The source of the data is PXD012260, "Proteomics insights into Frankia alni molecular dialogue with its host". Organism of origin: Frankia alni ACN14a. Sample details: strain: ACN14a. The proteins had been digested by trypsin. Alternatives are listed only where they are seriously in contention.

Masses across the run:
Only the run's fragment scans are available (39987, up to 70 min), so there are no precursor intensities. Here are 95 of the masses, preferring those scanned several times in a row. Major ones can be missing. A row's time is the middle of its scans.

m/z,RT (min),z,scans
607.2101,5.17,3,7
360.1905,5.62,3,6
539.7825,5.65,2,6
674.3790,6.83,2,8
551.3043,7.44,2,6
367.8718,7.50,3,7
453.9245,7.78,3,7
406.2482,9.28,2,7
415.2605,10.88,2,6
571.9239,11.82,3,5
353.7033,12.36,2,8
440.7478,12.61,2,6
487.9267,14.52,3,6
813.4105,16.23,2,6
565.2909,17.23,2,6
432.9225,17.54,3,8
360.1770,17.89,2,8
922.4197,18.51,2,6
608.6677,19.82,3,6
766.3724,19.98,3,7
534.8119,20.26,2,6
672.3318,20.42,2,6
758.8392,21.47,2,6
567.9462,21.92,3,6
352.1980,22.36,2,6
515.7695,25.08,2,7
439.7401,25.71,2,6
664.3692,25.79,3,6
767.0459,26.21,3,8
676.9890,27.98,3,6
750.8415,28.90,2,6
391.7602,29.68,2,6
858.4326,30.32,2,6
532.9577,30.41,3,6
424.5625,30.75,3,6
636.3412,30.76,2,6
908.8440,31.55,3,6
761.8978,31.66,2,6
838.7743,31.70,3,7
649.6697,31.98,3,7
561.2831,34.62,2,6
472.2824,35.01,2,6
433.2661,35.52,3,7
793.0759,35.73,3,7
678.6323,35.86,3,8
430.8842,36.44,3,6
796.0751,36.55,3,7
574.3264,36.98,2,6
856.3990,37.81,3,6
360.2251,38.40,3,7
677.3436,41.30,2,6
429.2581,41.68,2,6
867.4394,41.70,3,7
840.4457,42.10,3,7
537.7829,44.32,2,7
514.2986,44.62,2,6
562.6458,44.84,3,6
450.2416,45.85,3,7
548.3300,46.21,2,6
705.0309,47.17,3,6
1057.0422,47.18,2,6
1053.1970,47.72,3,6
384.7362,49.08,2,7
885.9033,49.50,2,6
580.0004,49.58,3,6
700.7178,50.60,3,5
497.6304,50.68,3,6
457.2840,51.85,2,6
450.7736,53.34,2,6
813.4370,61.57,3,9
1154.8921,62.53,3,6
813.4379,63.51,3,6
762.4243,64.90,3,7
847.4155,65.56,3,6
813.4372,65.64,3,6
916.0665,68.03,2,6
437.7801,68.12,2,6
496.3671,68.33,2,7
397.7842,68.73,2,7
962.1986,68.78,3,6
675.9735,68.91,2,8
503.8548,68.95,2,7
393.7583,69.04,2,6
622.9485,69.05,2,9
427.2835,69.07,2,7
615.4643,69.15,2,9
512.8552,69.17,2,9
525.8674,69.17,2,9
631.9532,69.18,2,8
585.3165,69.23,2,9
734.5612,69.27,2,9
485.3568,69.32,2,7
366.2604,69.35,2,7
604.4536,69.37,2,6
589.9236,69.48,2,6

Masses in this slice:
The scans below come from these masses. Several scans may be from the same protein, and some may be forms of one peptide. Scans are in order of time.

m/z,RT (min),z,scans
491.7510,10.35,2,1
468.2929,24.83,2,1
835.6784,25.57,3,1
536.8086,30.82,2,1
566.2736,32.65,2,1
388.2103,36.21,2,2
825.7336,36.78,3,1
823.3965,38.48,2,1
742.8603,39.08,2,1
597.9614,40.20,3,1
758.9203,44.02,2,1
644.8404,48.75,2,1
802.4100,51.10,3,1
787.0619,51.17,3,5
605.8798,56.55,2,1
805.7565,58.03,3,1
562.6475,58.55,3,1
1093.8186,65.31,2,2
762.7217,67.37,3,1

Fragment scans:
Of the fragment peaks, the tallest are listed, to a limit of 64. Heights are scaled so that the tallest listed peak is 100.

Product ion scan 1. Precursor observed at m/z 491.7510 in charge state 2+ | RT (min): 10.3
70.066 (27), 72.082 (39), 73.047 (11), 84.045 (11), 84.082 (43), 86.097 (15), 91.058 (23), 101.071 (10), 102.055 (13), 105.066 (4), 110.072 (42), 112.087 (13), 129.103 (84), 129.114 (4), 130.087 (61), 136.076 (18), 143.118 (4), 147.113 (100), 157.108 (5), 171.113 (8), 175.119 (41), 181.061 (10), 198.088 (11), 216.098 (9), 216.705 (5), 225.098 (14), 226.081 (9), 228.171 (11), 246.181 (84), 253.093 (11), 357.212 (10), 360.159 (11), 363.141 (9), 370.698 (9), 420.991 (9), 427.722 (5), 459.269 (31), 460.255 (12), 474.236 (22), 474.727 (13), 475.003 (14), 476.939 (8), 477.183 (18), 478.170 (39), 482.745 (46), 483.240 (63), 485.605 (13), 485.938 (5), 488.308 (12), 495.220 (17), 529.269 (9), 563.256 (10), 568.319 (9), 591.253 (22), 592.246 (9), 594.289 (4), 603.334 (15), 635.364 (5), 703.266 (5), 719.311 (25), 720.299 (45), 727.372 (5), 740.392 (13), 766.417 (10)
Labelled peaks: y1 = 147.113; y2 = 246.181; y4 = 488.308; y5 = 603.334; y6 = 740.392; y6^2 = 370.698; y7^2 = 427.722; y1-18 = 129.103; y1-17 = 130.087; y2-18 = 228.171; y3-18 = 357.212; b2-18 = 225.098; b2-17 = 226.081; b3-17 = 363.141; b4-18 = 477.183; b4-17 = 478.170; b5-17 = 591.253; b6-18 = 719.311; b6-17 = 720.299; b6-18^2 = 360.159; a1 = 101.071; precursor-18^2 = 482.745; precursor-17^2 = 483.240; int. HD = 253.093; int. HDIE = 495.220; Imm-V = 72.082; Imm-E-18 = 84.045; Imm-K-17 = 84.082; Imm-L/I = 86.097; Imm-E = 102.055; Imm-H = 110.072
Possible peptides: {"QNHDIEVK": "confident, 99%"}

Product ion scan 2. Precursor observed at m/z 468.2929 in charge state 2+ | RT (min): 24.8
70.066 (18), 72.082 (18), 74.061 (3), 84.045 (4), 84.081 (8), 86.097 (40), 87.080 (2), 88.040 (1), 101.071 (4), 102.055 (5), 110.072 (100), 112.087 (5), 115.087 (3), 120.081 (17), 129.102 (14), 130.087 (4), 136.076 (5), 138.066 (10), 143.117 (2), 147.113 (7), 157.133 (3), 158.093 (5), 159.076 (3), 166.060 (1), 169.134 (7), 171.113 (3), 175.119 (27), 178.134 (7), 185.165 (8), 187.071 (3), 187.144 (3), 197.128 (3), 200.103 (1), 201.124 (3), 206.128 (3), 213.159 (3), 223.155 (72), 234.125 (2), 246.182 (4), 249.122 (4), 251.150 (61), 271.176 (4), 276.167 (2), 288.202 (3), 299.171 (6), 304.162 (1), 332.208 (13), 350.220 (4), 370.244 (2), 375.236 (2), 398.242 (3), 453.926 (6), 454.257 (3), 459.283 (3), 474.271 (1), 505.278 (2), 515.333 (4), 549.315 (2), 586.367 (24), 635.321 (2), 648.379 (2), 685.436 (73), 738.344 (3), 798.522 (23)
Labelled peaks: y1 = 175.119; y2 = 288.202; y4 = 515.333; y5 = 586.367; y6 = 685.436; y7 = 798.522; b2 = 251.150; b3 = 350.220; b5 = 549.315; b6 = 648.379; y1-17 = 158.093; y2-17 = 271.176; y3-17 = 370.244; b3-18 = 332.208; a2 = 223.155; precursor-18^2 = 459.283; int. VA-28 = 143.117; int. VA = 171.113; int. LV-28 = 185.165; int. AQ = 200.103; int. LV = 213.159; int. VAQ = 299.171; int. VAQV = 398.242; Imm-V = 72.082; Imm-Q-17 = 84.045; Imm-L/I = 86.097; Imm-Q = 101.071; Imm-H = 110.072; Imm-R-17 = 112.087
Possible peptides: {"HLVAQVLR": "confident, 99%"}

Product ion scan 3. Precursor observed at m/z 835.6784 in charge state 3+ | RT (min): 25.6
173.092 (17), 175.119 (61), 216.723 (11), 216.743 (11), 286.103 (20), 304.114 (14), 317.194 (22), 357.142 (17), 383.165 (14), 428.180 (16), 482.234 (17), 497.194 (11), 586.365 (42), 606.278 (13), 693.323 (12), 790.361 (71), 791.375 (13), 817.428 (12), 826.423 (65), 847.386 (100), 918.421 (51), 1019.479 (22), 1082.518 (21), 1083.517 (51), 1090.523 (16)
Labelled peaks: nothing assigned
Possible peptides: no reliable match

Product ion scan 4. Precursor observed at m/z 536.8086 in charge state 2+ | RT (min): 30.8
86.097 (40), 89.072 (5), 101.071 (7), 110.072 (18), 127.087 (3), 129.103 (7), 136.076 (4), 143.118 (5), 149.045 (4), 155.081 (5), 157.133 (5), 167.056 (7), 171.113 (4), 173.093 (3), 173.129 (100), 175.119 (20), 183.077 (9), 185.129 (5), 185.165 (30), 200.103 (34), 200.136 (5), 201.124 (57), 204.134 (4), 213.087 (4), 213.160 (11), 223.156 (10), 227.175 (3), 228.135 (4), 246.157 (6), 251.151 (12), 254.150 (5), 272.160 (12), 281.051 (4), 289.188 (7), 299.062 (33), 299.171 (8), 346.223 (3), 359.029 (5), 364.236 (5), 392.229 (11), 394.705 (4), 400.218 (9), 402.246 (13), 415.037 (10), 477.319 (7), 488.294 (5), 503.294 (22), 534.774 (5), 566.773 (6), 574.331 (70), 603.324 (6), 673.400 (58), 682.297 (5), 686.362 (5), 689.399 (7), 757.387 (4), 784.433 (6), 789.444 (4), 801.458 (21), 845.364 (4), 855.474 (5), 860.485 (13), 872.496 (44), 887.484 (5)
Labelled peaks: y1 = 175.119; y2 = 246.157; y4 = 402.246; y5 = 503.294; y6 = 574.331; y7 = 673.400; y8 = 801.458; y9 = 872.496; b2 = 201.124; b3 = 272.160; b4 = 400.218; y8-17 = 784.433; y8-18^2 = 392.229; y9-17 = 855.474; b3-18 = 254.150; a2 = 173.129; int. VA-28 = 143.118; int. AT-18 = 155.081; int. IA-28 = 157.133; int. VA = 171.113; int. AT = 173.093; int. IA = 185.129; int. AQ = 200.103; int. QV = 228.135; int. AQV = 299.171; Imm-L/I = 86.097; Imm-Q = 101.071
Possible peptides: {"SIAQVATGVAR": "confident, 99%"}

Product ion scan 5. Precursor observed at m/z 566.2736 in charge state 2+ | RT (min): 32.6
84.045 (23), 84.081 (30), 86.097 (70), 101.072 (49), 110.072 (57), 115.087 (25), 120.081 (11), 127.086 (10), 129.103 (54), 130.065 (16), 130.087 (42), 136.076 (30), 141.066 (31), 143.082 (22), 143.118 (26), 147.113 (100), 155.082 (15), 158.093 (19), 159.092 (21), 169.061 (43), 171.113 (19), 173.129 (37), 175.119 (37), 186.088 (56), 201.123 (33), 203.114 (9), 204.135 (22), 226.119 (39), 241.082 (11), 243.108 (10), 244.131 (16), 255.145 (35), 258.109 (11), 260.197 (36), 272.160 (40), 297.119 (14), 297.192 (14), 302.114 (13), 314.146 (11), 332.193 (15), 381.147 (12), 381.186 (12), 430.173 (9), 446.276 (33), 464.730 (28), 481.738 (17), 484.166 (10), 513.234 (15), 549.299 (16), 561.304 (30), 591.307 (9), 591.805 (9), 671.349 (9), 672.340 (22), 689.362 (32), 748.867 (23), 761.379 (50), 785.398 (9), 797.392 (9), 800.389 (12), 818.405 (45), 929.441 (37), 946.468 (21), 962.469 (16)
Labelled peaks: y1 = 147.113; y2 = 260.197; y3 = 446.276; y4 = 561.304; y5 = 689.362; y6 = 818.405; y7 = 946.468; b2 = 186.088; b3 = 314.146; y1-18 = 129.103; y1-17 = 130.087; y5-18 = 671.349; y5-17 = 672.340; y6-18 = 800.389; y7-17 = 929.441; y7-18^2 = 464.730; b2-17 = 169.061; b3-17 = 297.119; a2 = 158.093; int. NQ = 243.108; int. QE = 258.109; int. DW = 302.114; int. QDW = 430.173; Imm-E-18 = 84.045; Imm-K-17 = 84.081; Imm-L/I = 86.097; Imm-Q = 101.072; Imm-W = 159.092
Possible peptides: {"ANQEQDWLK": "confident, 99%"}

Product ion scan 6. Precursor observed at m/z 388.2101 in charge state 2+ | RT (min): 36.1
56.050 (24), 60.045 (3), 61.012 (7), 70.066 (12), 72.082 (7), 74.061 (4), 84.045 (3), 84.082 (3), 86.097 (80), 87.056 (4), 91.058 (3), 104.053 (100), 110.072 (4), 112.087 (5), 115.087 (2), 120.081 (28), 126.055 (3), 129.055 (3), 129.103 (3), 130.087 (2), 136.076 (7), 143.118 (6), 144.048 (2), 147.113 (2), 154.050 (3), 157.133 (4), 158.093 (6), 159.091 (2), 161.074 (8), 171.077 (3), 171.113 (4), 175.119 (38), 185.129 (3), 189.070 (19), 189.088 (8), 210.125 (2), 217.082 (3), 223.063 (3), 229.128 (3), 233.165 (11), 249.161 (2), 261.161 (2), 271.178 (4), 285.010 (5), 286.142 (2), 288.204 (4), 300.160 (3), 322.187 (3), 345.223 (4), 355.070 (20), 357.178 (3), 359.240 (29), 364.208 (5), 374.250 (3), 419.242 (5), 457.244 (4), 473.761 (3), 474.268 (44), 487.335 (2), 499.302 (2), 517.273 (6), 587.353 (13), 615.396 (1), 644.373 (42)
Labelled peaks: y1 = 175.119; y2 = 288.204; y3 = 359.240; y4 = 474.268; y5 = 587.353; y6 = 644.373; b2 = 189.070; y1-17 = 158.093; y2-17 = 271.178; y4-17 = 457.244; a2 = 161.074; int. GI-28 = 143.118; int. AL-28 = 157.133; int. GI = 171.113; int. AL = 185.129; int. GID = 286.142; int. GIDA = 357.178; Imm-L/I = 86.097; Imm-M = 104.053; Imm-R-17 = 112.087
Possible peptides: {"MGIDALR": "confident, 99%"}

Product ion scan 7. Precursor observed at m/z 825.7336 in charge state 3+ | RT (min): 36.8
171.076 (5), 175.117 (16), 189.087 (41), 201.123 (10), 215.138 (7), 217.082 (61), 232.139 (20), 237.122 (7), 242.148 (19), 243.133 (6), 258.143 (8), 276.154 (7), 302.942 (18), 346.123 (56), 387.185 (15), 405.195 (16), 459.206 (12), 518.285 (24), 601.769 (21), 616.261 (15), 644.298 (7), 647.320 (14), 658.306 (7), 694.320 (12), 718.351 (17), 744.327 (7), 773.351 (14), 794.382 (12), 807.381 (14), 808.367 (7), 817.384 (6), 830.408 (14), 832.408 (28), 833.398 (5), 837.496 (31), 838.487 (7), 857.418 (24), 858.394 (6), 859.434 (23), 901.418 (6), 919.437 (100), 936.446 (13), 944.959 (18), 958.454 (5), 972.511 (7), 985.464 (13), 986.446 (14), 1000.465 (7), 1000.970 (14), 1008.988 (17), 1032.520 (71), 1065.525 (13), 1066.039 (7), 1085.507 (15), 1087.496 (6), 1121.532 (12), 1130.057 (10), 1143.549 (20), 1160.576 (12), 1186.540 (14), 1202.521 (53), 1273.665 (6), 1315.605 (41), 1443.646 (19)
Labelled peaks: y2 = 276.154; y3 = 405.195; y4 = 518.285; y5 = 647.320; y6 = 718.351; y7 = 832.408; y8 = 919.437; y9 = 1032.520; y10 = 1160.576; y11 = 1273.665; y16^2 = 944.959; y17^2 = 1008.988; y18^2 = 1065.525; y19^2 = 1130.057; b2 = 217.082; b3 = 346.123; b4 = 459.206; b7 = 830.408; b8 = 958.454; b9 = 1087.496; b10 = 1202.521; b10^2 = 601.769; b11 = 1315.605; b11^2 = 658.306; b12 = 1443.646; y2-18 = 258.143; y3-18 = 387.185; y8-18 = 901.418; y10-17 = 1143.549; y16-17^2 = 936.446; y17-17^2 = 1000.465; y19-17^2 = 1121.532; a2 = 189.087; int. LS = 201.123; int. EL-28 = 215.138; int. LQ = 242.148; int. EL = 243.133; y17-17^2 M+1 = 1000.970
Possible peptides: {"SEELQSRQEDLQLSNAELEEK": "confident, 99%"}

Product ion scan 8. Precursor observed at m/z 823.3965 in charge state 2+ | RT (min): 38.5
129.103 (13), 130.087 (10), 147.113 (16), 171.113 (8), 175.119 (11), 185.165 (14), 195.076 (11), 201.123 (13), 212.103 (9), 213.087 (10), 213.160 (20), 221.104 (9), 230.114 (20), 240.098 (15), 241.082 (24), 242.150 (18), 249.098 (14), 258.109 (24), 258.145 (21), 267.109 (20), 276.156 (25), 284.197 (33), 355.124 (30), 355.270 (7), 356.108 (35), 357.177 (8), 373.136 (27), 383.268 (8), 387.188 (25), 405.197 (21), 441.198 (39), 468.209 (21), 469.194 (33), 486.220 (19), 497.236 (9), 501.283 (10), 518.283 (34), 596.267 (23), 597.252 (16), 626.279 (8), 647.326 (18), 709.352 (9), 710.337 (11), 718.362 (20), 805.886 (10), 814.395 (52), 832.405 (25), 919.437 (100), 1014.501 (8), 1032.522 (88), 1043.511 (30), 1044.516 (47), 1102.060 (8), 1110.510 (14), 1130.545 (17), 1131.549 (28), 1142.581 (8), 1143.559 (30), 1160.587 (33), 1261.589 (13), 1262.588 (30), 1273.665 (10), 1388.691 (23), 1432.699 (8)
Compared with scan 7, this peptide measures about 829.40 Da lighter. The peaks in common include that scan's y4, y5, y6, y7, y8, y9, y10 and y11.
Labelled peaks: y1 = 147.113; y2 = 276.156; y3 = 405.197; y4 = 518.283; y5 = 647.326; y6 = 718.362; y7 = 832.405; y8 = 919.437; y9 = 1032.522; y10 = 1160.587; y11 = 1273.665; y12 = 1388.691; b2 = 258.109; b3 = 373.136; b4 = 486.220; b7 = 814.395; y1-18 = 129.103; y1-17 = 130.087; y2-18 = 258.145; y3-18 = 387.188; y10-17 = 1143.559; b2-18 = 240.098; b2-17 = 241.082; b3-18 = 355.124; b3-17 = 356.108; b4-18 = 468.209; b4-17 = 469.194; b5-18 = 596.267; b5-17 = 597.252; b6-18 = 709.352; b6-17 = 710.337; b10-18 = 1110.510; a2 = 230.114; int. LS = 201.123; int. LQ = 242.150; int. DLQ = 357.177
Possible peptides: {"QEDLQLSNAELEEK": "confident, 99%"}
Apparently also in the isolation window: IVAVMSPATASDAASPR, 2+, precursor 822.42. Ions: y1 = 175.119; b2 = 213.160; b3 = 284.197; b4 = 383.268; y11 = 1043.511; y12 = 1130.545; y13 = 1261.589

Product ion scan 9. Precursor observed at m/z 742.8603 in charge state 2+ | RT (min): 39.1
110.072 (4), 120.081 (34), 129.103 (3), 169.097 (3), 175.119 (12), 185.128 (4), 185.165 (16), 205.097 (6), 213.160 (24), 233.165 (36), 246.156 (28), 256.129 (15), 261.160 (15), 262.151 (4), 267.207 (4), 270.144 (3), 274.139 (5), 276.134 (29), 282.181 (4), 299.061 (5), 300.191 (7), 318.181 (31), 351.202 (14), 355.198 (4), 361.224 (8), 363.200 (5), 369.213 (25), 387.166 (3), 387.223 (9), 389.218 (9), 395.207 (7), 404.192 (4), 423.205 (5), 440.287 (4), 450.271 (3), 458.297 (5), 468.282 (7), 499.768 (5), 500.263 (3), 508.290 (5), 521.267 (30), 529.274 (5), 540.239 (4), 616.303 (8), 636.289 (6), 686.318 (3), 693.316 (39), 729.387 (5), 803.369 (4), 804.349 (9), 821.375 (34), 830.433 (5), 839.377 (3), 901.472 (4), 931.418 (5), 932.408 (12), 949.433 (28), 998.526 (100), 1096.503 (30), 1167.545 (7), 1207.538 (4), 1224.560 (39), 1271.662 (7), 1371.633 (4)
Labelled peaks: y1 = 175.119; y2 = 262.151; y3 = 363.200; y5 = 521.267; y6 = 636.289; y7 = 693.316; y8 = 821.375; y9 = 949.433; y10 = 1096.503; y11 = 1167.545; y12 = 1224.560; y13 = 1371.633; y13^2 = 686.318; b2 = 261.160; b3 = 318.181; b4 = 389.218; y8-18 = 803.369; y8-17 = 804.349; y9-18 = 931.418; y9-17 = 932.408; y10-17^2 = 540.239; y12-17 = 1207.538; a2 = 233.165; a4 = 361.224; int. FG = 205.097; int. FQ = 276.134; int. FQQ = 404.192; int. FGAF = 423.205; Imm-F = 120.081
Possible peptides: {"IFGAFQQGDGTTSR": "confident, 99%"}
Apparently also in the isolation window: LVSSVPATISPADAR, 2+, precursor 742.41. Ions: b2 = 213.160; y2 = 246.156; b3 = 300.191; b4 = 387.223; y5 = 529.274; y6 = 616.303; y7 = 729.387; y8 = 830.433; y9 = 901.472; y10 = 998.526; y13 = 1271.662

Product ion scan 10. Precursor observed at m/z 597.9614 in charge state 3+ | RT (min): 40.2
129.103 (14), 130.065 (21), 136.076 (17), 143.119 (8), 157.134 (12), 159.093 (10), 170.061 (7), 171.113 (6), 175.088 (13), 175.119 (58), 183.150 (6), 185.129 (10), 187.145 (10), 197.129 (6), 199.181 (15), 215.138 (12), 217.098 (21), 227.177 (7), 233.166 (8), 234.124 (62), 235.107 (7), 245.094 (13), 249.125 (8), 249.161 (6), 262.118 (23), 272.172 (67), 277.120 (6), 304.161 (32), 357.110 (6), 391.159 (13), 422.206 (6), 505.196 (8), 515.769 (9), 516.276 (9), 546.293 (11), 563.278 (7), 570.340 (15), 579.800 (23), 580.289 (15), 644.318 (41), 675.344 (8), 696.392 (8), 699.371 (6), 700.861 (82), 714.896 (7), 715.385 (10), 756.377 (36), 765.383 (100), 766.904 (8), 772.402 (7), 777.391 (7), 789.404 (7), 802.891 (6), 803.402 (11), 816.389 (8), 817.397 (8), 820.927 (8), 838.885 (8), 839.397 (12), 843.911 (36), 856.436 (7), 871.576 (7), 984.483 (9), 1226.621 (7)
Labelled peaks: y1 = 175.119; y2 = 304.161; y4 = 546.293; y5 = 675.344; y6 = 803.402; y8^2 = 515.769; y9^2 = 579.800; y10^2 = 644.318; y11^2 = 700.861; y12^2 = 765.383; b2 = 262.118; b3 = 391.159; y12-18^2 = 756.377; b2-17 = 245.094; a2 = 234.124; int. FE-28 = 249.125; int. FE = 277.120
Possible peptides: {"NFEIEQARQELEER as its M+1 isotope": "confident, 99%"}

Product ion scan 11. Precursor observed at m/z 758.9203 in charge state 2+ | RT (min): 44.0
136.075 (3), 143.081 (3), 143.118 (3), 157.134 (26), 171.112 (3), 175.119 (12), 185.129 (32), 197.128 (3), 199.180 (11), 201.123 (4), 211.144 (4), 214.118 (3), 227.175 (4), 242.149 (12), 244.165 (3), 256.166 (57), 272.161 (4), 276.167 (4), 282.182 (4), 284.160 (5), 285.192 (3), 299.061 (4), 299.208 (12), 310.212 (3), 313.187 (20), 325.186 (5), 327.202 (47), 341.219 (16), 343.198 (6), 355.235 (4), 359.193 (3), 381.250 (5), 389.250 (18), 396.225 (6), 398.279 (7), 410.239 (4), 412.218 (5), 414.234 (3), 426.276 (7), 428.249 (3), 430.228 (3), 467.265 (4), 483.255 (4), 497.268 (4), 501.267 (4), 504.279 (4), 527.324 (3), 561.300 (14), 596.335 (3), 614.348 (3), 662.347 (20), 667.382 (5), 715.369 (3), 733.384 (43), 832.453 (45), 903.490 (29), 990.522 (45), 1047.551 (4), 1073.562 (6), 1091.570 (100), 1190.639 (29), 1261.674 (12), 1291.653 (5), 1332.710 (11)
Labelled peaks: y1 = 175.119; y2 = 276.167; y3 = 389.250; y4 = 504.279; y5 = 561.300; y6 = 662.347; y7 = 733.384; y8 = 832.453; y9 = 903.490; y10 = 990.522; y11 = 1091.570; y12 = 1190.639; y13 = 1261.674; y14 = 1332.710; b2 = 185.129; b3 = 256.166; b4 = 327.202; b6 = 527.324; b7 = 614.348; y7-18 = 715.369; y11-18 = 1073.562; b7-18 = 596.335; b8-18 = 667.382; a2 = 157.134; a4 = 299.208; int. AA = 143.081; int. AV-28 = 143.118; int. AV = 171.112; int. VT = 201.123; int. AAV = 242.149; int. AVT = 272.161; int. AAVT = 343.198; int. IAAV = 355.235; int. AVTS = 359.193
Possible peptides: {"AIAAVTSAVATGDLTR": "confident, 99%"}

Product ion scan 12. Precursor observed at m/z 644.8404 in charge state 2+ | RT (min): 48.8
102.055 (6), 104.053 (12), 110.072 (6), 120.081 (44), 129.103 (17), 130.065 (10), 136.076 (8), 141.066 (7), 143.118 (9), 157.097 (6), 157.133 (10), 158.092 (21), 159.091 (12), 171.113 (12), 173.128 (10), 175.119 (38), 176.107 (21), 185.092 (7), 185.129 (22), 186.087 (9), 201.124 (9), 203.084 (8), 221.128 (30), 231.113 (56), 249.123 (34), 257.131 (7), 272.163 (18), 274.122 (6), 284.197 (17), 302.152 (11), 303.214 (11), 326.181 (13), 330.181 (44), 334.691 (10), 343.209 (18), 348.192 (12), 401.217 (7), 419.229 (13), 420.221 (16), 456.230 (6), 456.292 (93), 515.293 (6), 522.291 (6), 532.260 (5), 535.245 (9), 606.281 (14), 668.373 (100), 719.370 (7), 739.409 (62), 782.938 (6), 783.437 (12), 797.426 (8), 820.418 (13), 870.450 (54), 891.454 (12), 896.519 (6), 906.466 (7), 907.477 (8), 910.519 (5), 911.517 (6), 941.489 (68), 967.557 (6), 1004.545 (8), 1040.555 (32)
Labelled peaks: y1 = 175.119; y3 = 343.209; y4 = 456.292; y6 = 668.373; y6^2 = 334.691; y7 = 739.409; y8 = 870.450; y9 = 941.489; y10 = 1040.555; b2 = 249.123; b3 = 348.192; b4 = 419.229; y1-17 = 158.092; y3-17 = 326.181; b2-18 = 231.113; b3-18 = 330.181; b4-18 = 401.217; b5-18 = 532.260; a2 = 221.128; int. VA-28 = 143.118; int. VA = 171.113; int. TV-28 = 173.128; int. TV = 201.124; int. AM = 203.084; int. AMA = 274.122; int. VAM = 302.152; Imm-M = 104.053; Imm-F = 120.081
Possible peptides: {"FTVAMAPDLPAR": "confident, 99%"}

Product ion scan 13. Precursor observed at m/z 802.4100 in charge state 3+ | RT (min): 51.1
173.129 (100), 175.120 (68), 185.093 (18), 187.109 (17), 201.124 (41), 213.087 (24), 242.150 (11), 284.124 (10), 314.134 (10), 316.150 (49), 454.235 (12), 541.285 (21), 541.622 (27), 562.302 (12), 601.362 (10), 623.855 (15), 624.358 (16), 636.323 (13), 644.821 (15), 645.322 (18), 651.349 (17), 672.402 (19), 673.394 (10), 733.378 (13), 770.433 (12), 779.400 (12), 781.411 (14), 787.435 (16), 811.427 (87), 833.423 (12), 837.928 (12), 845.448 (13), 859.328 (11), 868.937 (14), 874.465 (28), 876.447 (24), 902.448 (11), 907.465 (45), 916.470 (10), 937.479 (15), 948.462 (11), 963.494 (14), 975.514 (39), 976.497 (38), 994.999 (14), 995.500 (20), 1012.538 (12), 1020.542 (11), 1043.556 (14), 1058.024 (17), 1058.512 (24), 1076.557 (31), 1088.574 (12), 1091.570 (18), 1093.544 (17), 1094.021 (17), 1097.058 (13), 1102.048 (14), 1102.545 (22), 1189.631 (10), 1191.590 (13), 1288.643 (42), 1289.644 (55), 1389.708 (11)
Labelled peaks: y1 = 175.120; y7 = 833.423; y8 = 948.462; y9 = 1076.557; y10 = 1189.631; y12 = 1389.708; y15^2 = 837.928; y17^2 = 937.479; y18^2 = 994.999; y20^2 = 1102.048; b2 = 201.124; b3 = 316.150; y20-17^2 = 1093.544; a2 = 173.129; y18^2 M+1 = 995.500; y20^2 M+1 = 1102.545
Possible peptides: {"SIDVDAQGEVAELKDNINAM[Oxidation]VR as its M+2 isotope": "fairly confident, 90%"}

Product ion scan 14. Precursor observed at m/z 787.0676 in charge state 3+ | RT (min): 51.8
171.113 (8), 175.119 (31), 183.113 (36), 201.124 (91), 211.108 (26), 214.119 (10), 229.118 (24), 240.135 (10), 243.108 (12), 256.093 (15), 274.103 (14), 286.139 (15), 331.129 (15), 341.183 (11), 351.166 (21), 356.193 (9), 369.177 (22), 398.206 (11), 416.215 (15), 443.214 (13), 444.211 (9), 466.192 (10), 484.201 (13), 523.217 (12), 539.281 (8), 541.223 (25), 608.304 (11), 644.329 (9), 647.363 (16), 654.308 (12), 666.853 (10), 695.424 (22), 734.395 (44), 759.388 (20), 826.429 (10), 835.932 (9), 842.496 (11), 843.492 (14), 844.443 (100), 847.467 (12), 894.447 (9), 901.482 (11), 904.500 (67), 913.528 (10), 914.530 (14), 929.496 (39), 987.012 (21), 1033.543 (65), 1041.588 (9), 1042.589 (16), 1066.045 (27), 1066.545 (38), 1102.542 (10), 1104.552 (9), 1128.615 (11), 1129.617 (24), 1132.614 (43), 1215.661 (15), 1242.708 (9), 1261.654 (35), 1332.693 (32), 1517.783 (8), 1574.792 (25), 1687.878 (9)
Labelled peaks: y1 = 175.119; y5 = 647.363; y6 = 734.395; y8 = 904.500; y9 = 1033.543; y10 = 1132.614; y11 = 1261.654; y12 = 1332.693; y12^2 = 666.853; y14 = 1517.783; y14^2 = 759.388; y15 = 1574.792; y16 = 1687.878; y16^2 = 844.443; y18^2 = 929.496; y19^2 = 987.012; y21^2 = 1066.045; b2 = 229.118; b3 = 286.139; y16-17^2 = 835.932; b2-18 = 211.108; b4-18 = 369.177; b5-18 = 484.201; b6-18 = 541.223; b7-18 = 654.308; a2 = 201.124; int. GI = 171.113; int. GGQ = 243.108; int. GTD-18 = 256.093; int. GTD = 274.103; int. LGGQ = 356.193; y21^2 M+1 = 1066.545
Possible peptides: {"EVGTDGILGGQAEVEGLSGTWKR": "confident, 99%"}

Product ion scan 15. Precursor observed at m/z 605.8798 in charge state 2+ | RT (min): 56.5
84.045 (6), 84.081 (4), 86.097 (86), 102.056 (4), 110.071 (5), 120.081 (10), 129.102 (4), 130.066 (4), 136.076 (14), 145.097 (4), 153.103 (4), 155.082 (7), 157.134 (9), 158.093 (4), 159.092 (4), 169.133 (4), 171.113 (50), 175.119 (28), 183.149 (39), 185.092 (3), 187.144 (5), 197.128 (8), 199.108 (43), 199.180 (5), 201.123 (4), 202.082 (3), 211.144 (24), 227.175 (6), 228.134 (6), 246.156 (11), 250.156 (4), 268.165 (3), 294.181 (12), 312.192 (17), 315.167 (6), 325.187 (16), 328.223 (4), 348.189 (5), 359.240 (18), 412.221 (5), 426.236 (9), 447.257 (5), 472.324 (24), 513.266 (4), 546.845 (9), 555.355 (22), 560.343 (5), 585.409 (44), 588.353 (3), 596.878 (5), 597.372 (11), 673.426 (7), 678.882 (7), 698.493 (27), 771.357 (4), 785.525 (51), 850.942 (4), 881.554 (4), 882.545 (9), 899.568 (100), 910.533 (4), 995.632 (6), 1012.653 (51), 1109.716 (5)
Labelled peaks: y1 = 175.119; y2 = 246.156; y3 = 359.240; y4 = 472.324; y5 = 585.409; y6 = 698.493; y7 = 785.525; y8 = 899.568; y9 = 1012.653; y10^2 = 555.355; b2 = 199.108; b3 = 312.192; b4 = 426.236; b5 = 513.266; y1-17 = 158.093; y8-18 = 881.554; y8-17 = 882.545; y9-17 = 995.632; y10-17^2 = 546.845; b3-18 = 294.181; a2 = 171.113; precursor-18^2 = 596.878; precursor-17^2 = 597.372; int. PL-28 = 183.149; int. LL-28 = 199.180; int. SL = 201.123; int. NS = 202.082; int. PL = 211.144; int. LL = 227.175; int. LN = 228.134; int. LNS = 315.167; int. PLN = 325.187; int. PLNS = 412.221; Imm-L/I = 86.097
Possible peptides: {"TPLNSLLILAR": "confident, 99%"}
Apparently also in the isolation window: QEAVLDDPYILIVNSK, 3+, precursor 606.33. Ions: y3 = 348.189; y4 = 447.257; y5 = 560.343; y6 = 673.426; b7 = 771.357

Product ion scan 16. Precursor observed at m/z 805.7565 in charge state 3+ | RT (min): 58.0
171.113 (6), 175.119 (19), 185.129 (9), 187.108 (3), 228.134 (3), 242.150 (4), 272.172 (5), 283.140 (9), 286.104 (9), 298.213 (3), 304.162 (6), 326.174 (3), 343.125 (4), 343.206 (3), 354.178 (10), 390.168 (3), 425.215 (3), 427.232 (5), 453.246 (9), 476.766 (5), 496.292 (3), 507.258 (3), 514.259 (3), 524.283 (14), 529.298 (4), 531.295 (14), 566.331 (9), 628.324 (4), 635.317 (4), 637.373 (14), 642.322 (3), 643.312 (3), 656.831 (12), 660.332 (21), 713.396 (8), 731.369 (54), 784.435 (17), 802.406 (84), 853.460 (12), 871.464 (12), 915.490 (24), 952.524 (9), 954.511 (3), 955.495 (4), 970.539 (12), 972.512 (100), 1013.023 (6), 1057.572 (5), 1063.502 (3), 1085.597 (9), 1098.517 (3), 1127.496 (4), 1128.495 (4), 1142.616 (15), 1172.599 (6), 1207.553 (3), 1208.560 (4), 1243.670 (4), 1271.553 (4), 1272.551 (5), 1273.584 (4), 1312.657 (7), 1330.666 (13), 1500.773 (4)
Labelled peaks: y1 = 175.119; y2 = 304.162; y5 = 660.332; y6 = 731.369; y7 = 802.406; y8 = 915.490; y9 = 972.512; y10 = 1085.597; y11 = 1142.616; y12 = 1243.670; b4 = 354.178; b5 = 425.215; b6 = 524.283; b7 = 637.373; b8 = 784.435; b9 = 871.464; b10 = 970.539; b11 = 1057.572; b12 = 1172.599; b14 = 1330.666; b16 = 1500.773; y4-17 = 514.259; y5-18 = 642.322; b6-17 = 507.258; b9-18 = 853.460; b10-18 = 952.524; b14-18 = 1312.657; a6 = 496.292; int. AV = 171.113; int. IA = 185.129; int. SV = 187.108; int. NL = 228.134; int. GIA = 242.150; int. PGQ = 283.140; int. PGQAV = 453.246; int. PGQAVL = 566.331
Possible peptides: {"APGQAVLFSVSDTGIGIAAENLER": "confident, 99%"}

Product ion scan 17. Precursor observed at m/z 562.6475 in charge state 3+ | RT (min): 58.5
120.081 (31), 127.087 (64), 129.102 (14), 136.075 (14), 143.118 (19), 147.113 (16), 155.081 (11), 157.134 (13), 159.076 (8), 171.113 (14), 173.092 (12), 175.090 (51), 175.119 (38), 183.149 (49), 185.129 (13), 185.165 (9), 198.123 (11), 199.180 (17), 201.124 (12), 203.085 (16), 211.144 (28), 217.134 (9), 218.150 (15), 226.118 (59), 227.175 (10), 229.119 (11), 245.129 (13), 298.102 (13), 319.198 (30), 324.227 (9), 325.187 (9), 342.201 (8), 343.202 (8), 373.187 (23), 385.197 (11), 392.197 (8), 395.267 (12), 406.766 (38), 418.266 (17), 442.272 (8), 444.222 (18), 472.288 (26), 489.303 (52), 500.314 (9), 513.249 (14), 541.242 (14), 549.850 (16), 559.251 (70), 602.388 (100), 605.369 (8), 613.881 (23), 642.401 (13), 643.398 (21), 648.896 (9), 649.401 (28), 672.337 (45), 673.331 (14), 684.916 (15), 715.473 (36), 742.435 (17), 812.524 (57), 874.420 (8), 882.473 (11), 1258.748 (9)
Labelled peaks: y1 = 147.113; y2 = 218.150; y3 = 319.198; y4 = 418.266; y5 = 489.303; y6 = 602.388; y7 = 715.473; y8 = 812.524; y8^2 = 406.766; y12 = 1258.748; y14^2 = 742.435; b2 = 203.085; b8 = 874.420; y1-18 = 129.102; y2-17 = 201.124; a2 = 175.090; int. LPI = 324.227; int. PQF = 373.187; int. PIIA = 395.267; int. PQFA = 444.222; int. PQFAD = 559.251; int. PQFADL = 672.337; Imm-F = 120.081
Possible peptides: {"AMPQFADLPIIAVTAK": "confident, 99%"}

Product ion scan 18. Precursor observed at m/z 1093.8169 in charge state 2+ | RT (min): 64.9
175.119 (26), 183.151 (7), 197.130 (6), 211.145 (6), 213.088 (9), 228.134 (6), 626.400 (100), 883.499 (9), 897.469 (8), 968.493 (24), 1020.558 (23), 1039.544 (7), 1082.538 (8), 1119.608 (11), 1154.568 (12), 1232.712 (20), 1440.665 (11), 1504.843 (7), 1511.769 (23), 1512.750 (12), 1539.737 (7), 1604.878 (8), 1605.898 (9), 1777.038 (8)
Labelled peaks: nothing assigned
Possible peptides: unidentified

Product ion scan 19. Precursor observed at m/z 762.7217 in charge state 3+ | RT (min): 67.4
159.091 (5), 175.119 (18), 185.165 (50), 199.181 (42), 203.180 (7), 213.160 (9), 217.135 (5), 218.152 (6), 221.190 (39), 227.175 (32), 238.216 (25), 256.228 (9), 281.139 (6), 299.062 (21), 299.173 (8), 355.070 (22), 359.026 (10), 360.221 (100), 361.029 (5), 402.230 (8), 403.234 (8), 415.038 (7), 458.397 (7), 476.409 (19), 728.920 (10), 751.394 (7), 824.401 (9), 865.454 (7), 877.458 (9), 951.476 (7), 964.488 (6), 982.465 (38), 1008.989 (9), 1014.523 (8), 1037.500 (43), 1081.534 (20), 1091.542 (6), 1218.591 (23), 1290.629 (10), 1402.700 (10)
Labelled peaks: nothing assigned
Possible peptides: unassigned

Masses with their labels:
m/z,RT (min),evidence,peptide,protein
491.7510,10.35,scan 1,QNHDIEVK,Circadian input-output histidine kinase CikA (Q0RBV2)
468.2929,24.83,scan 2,HLVAQVLR,Circadian input-output histidine kinase CikA (Q0RBV2)
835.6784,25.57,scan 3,unassigned,-
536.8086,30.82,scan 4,SIAQVATGVAR,Circadian input-output histidine kinase CikA (Q0RBV2)
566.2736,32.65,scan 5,ANQEQDWLK,Circadian input-output histidine kinase CikA (Q0RBV2)
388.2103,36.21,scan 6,MGIDALR,Circadian input-output histidine kinase CikA (Q0RBV2)
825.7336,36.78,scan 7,SEELQSRQEDLQLSNAELEEK,Circadian input-output histidine kinase CikA (Q0RBV2)
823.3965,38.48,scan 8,QEDLQLSNAELEEK,Circadian input-output histidine kinase CikA (Q0RBV2)
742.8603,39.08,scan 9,IFGAFQQGDGTTSR,Circadian input-output histidine kinase CikA (Q0RBV2)
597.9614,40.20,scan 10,NFEIEQARQELEER as its M+1 isotope,Circadian input-output histidine kinase CikA (Q0RBV2)
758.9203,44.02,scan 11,AIAAVTSAVATGDLTR,Circadian input-output histidine kinase CikA (Q0RBV2)
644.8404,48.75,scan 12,FTVAMAPDLPAR,Circadian input-output histidine kinase CikA (Q0RBV2)
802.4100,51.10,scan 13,SIDVDAQGEVAELKDNINAM[Oxidation]VR as its M+2 isotope,Circadian input-output histidine kinase CikA (Q0RBV2)
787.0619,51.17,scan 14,EVGTDGILGGQAEVEGLSGTWKR,Circadian input-output histidine kinase CikA (Q0RBV2)
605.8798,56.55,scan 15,TPLNSLLILAR,Circadian input-output histidine kinase CikA (Q0RBV2)
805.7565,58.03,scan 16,APGQAVLFSVSDTGIGIAAENLER,Circadian input-output histidine kinase CikA (Q0RBV2)
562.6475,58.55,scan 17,AMPQFADLPIIAVTAK,Circadian input-output histidine kinase CikA (Q0RBV2)
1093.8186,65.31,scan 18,unassigned,-
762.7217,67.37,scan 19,unassigned,-

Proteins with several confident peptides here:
- Scans 1, 2, 4, 5, 6, 7, 8, 9, 10, 11, 12, 13, 14, 15, 16 and 17: 16 peptides of Circadian input-output histidine kinase CikA (FRAAL6455, Q0RBV2). These scans cover residues 431-441, 575-597, 615-652, 660-668, 846-866, 873-894, 918-928, 1005-1016, 1022-1029, 1059-1096, 1249-1255 and 1283-1298 of its 1340 residues.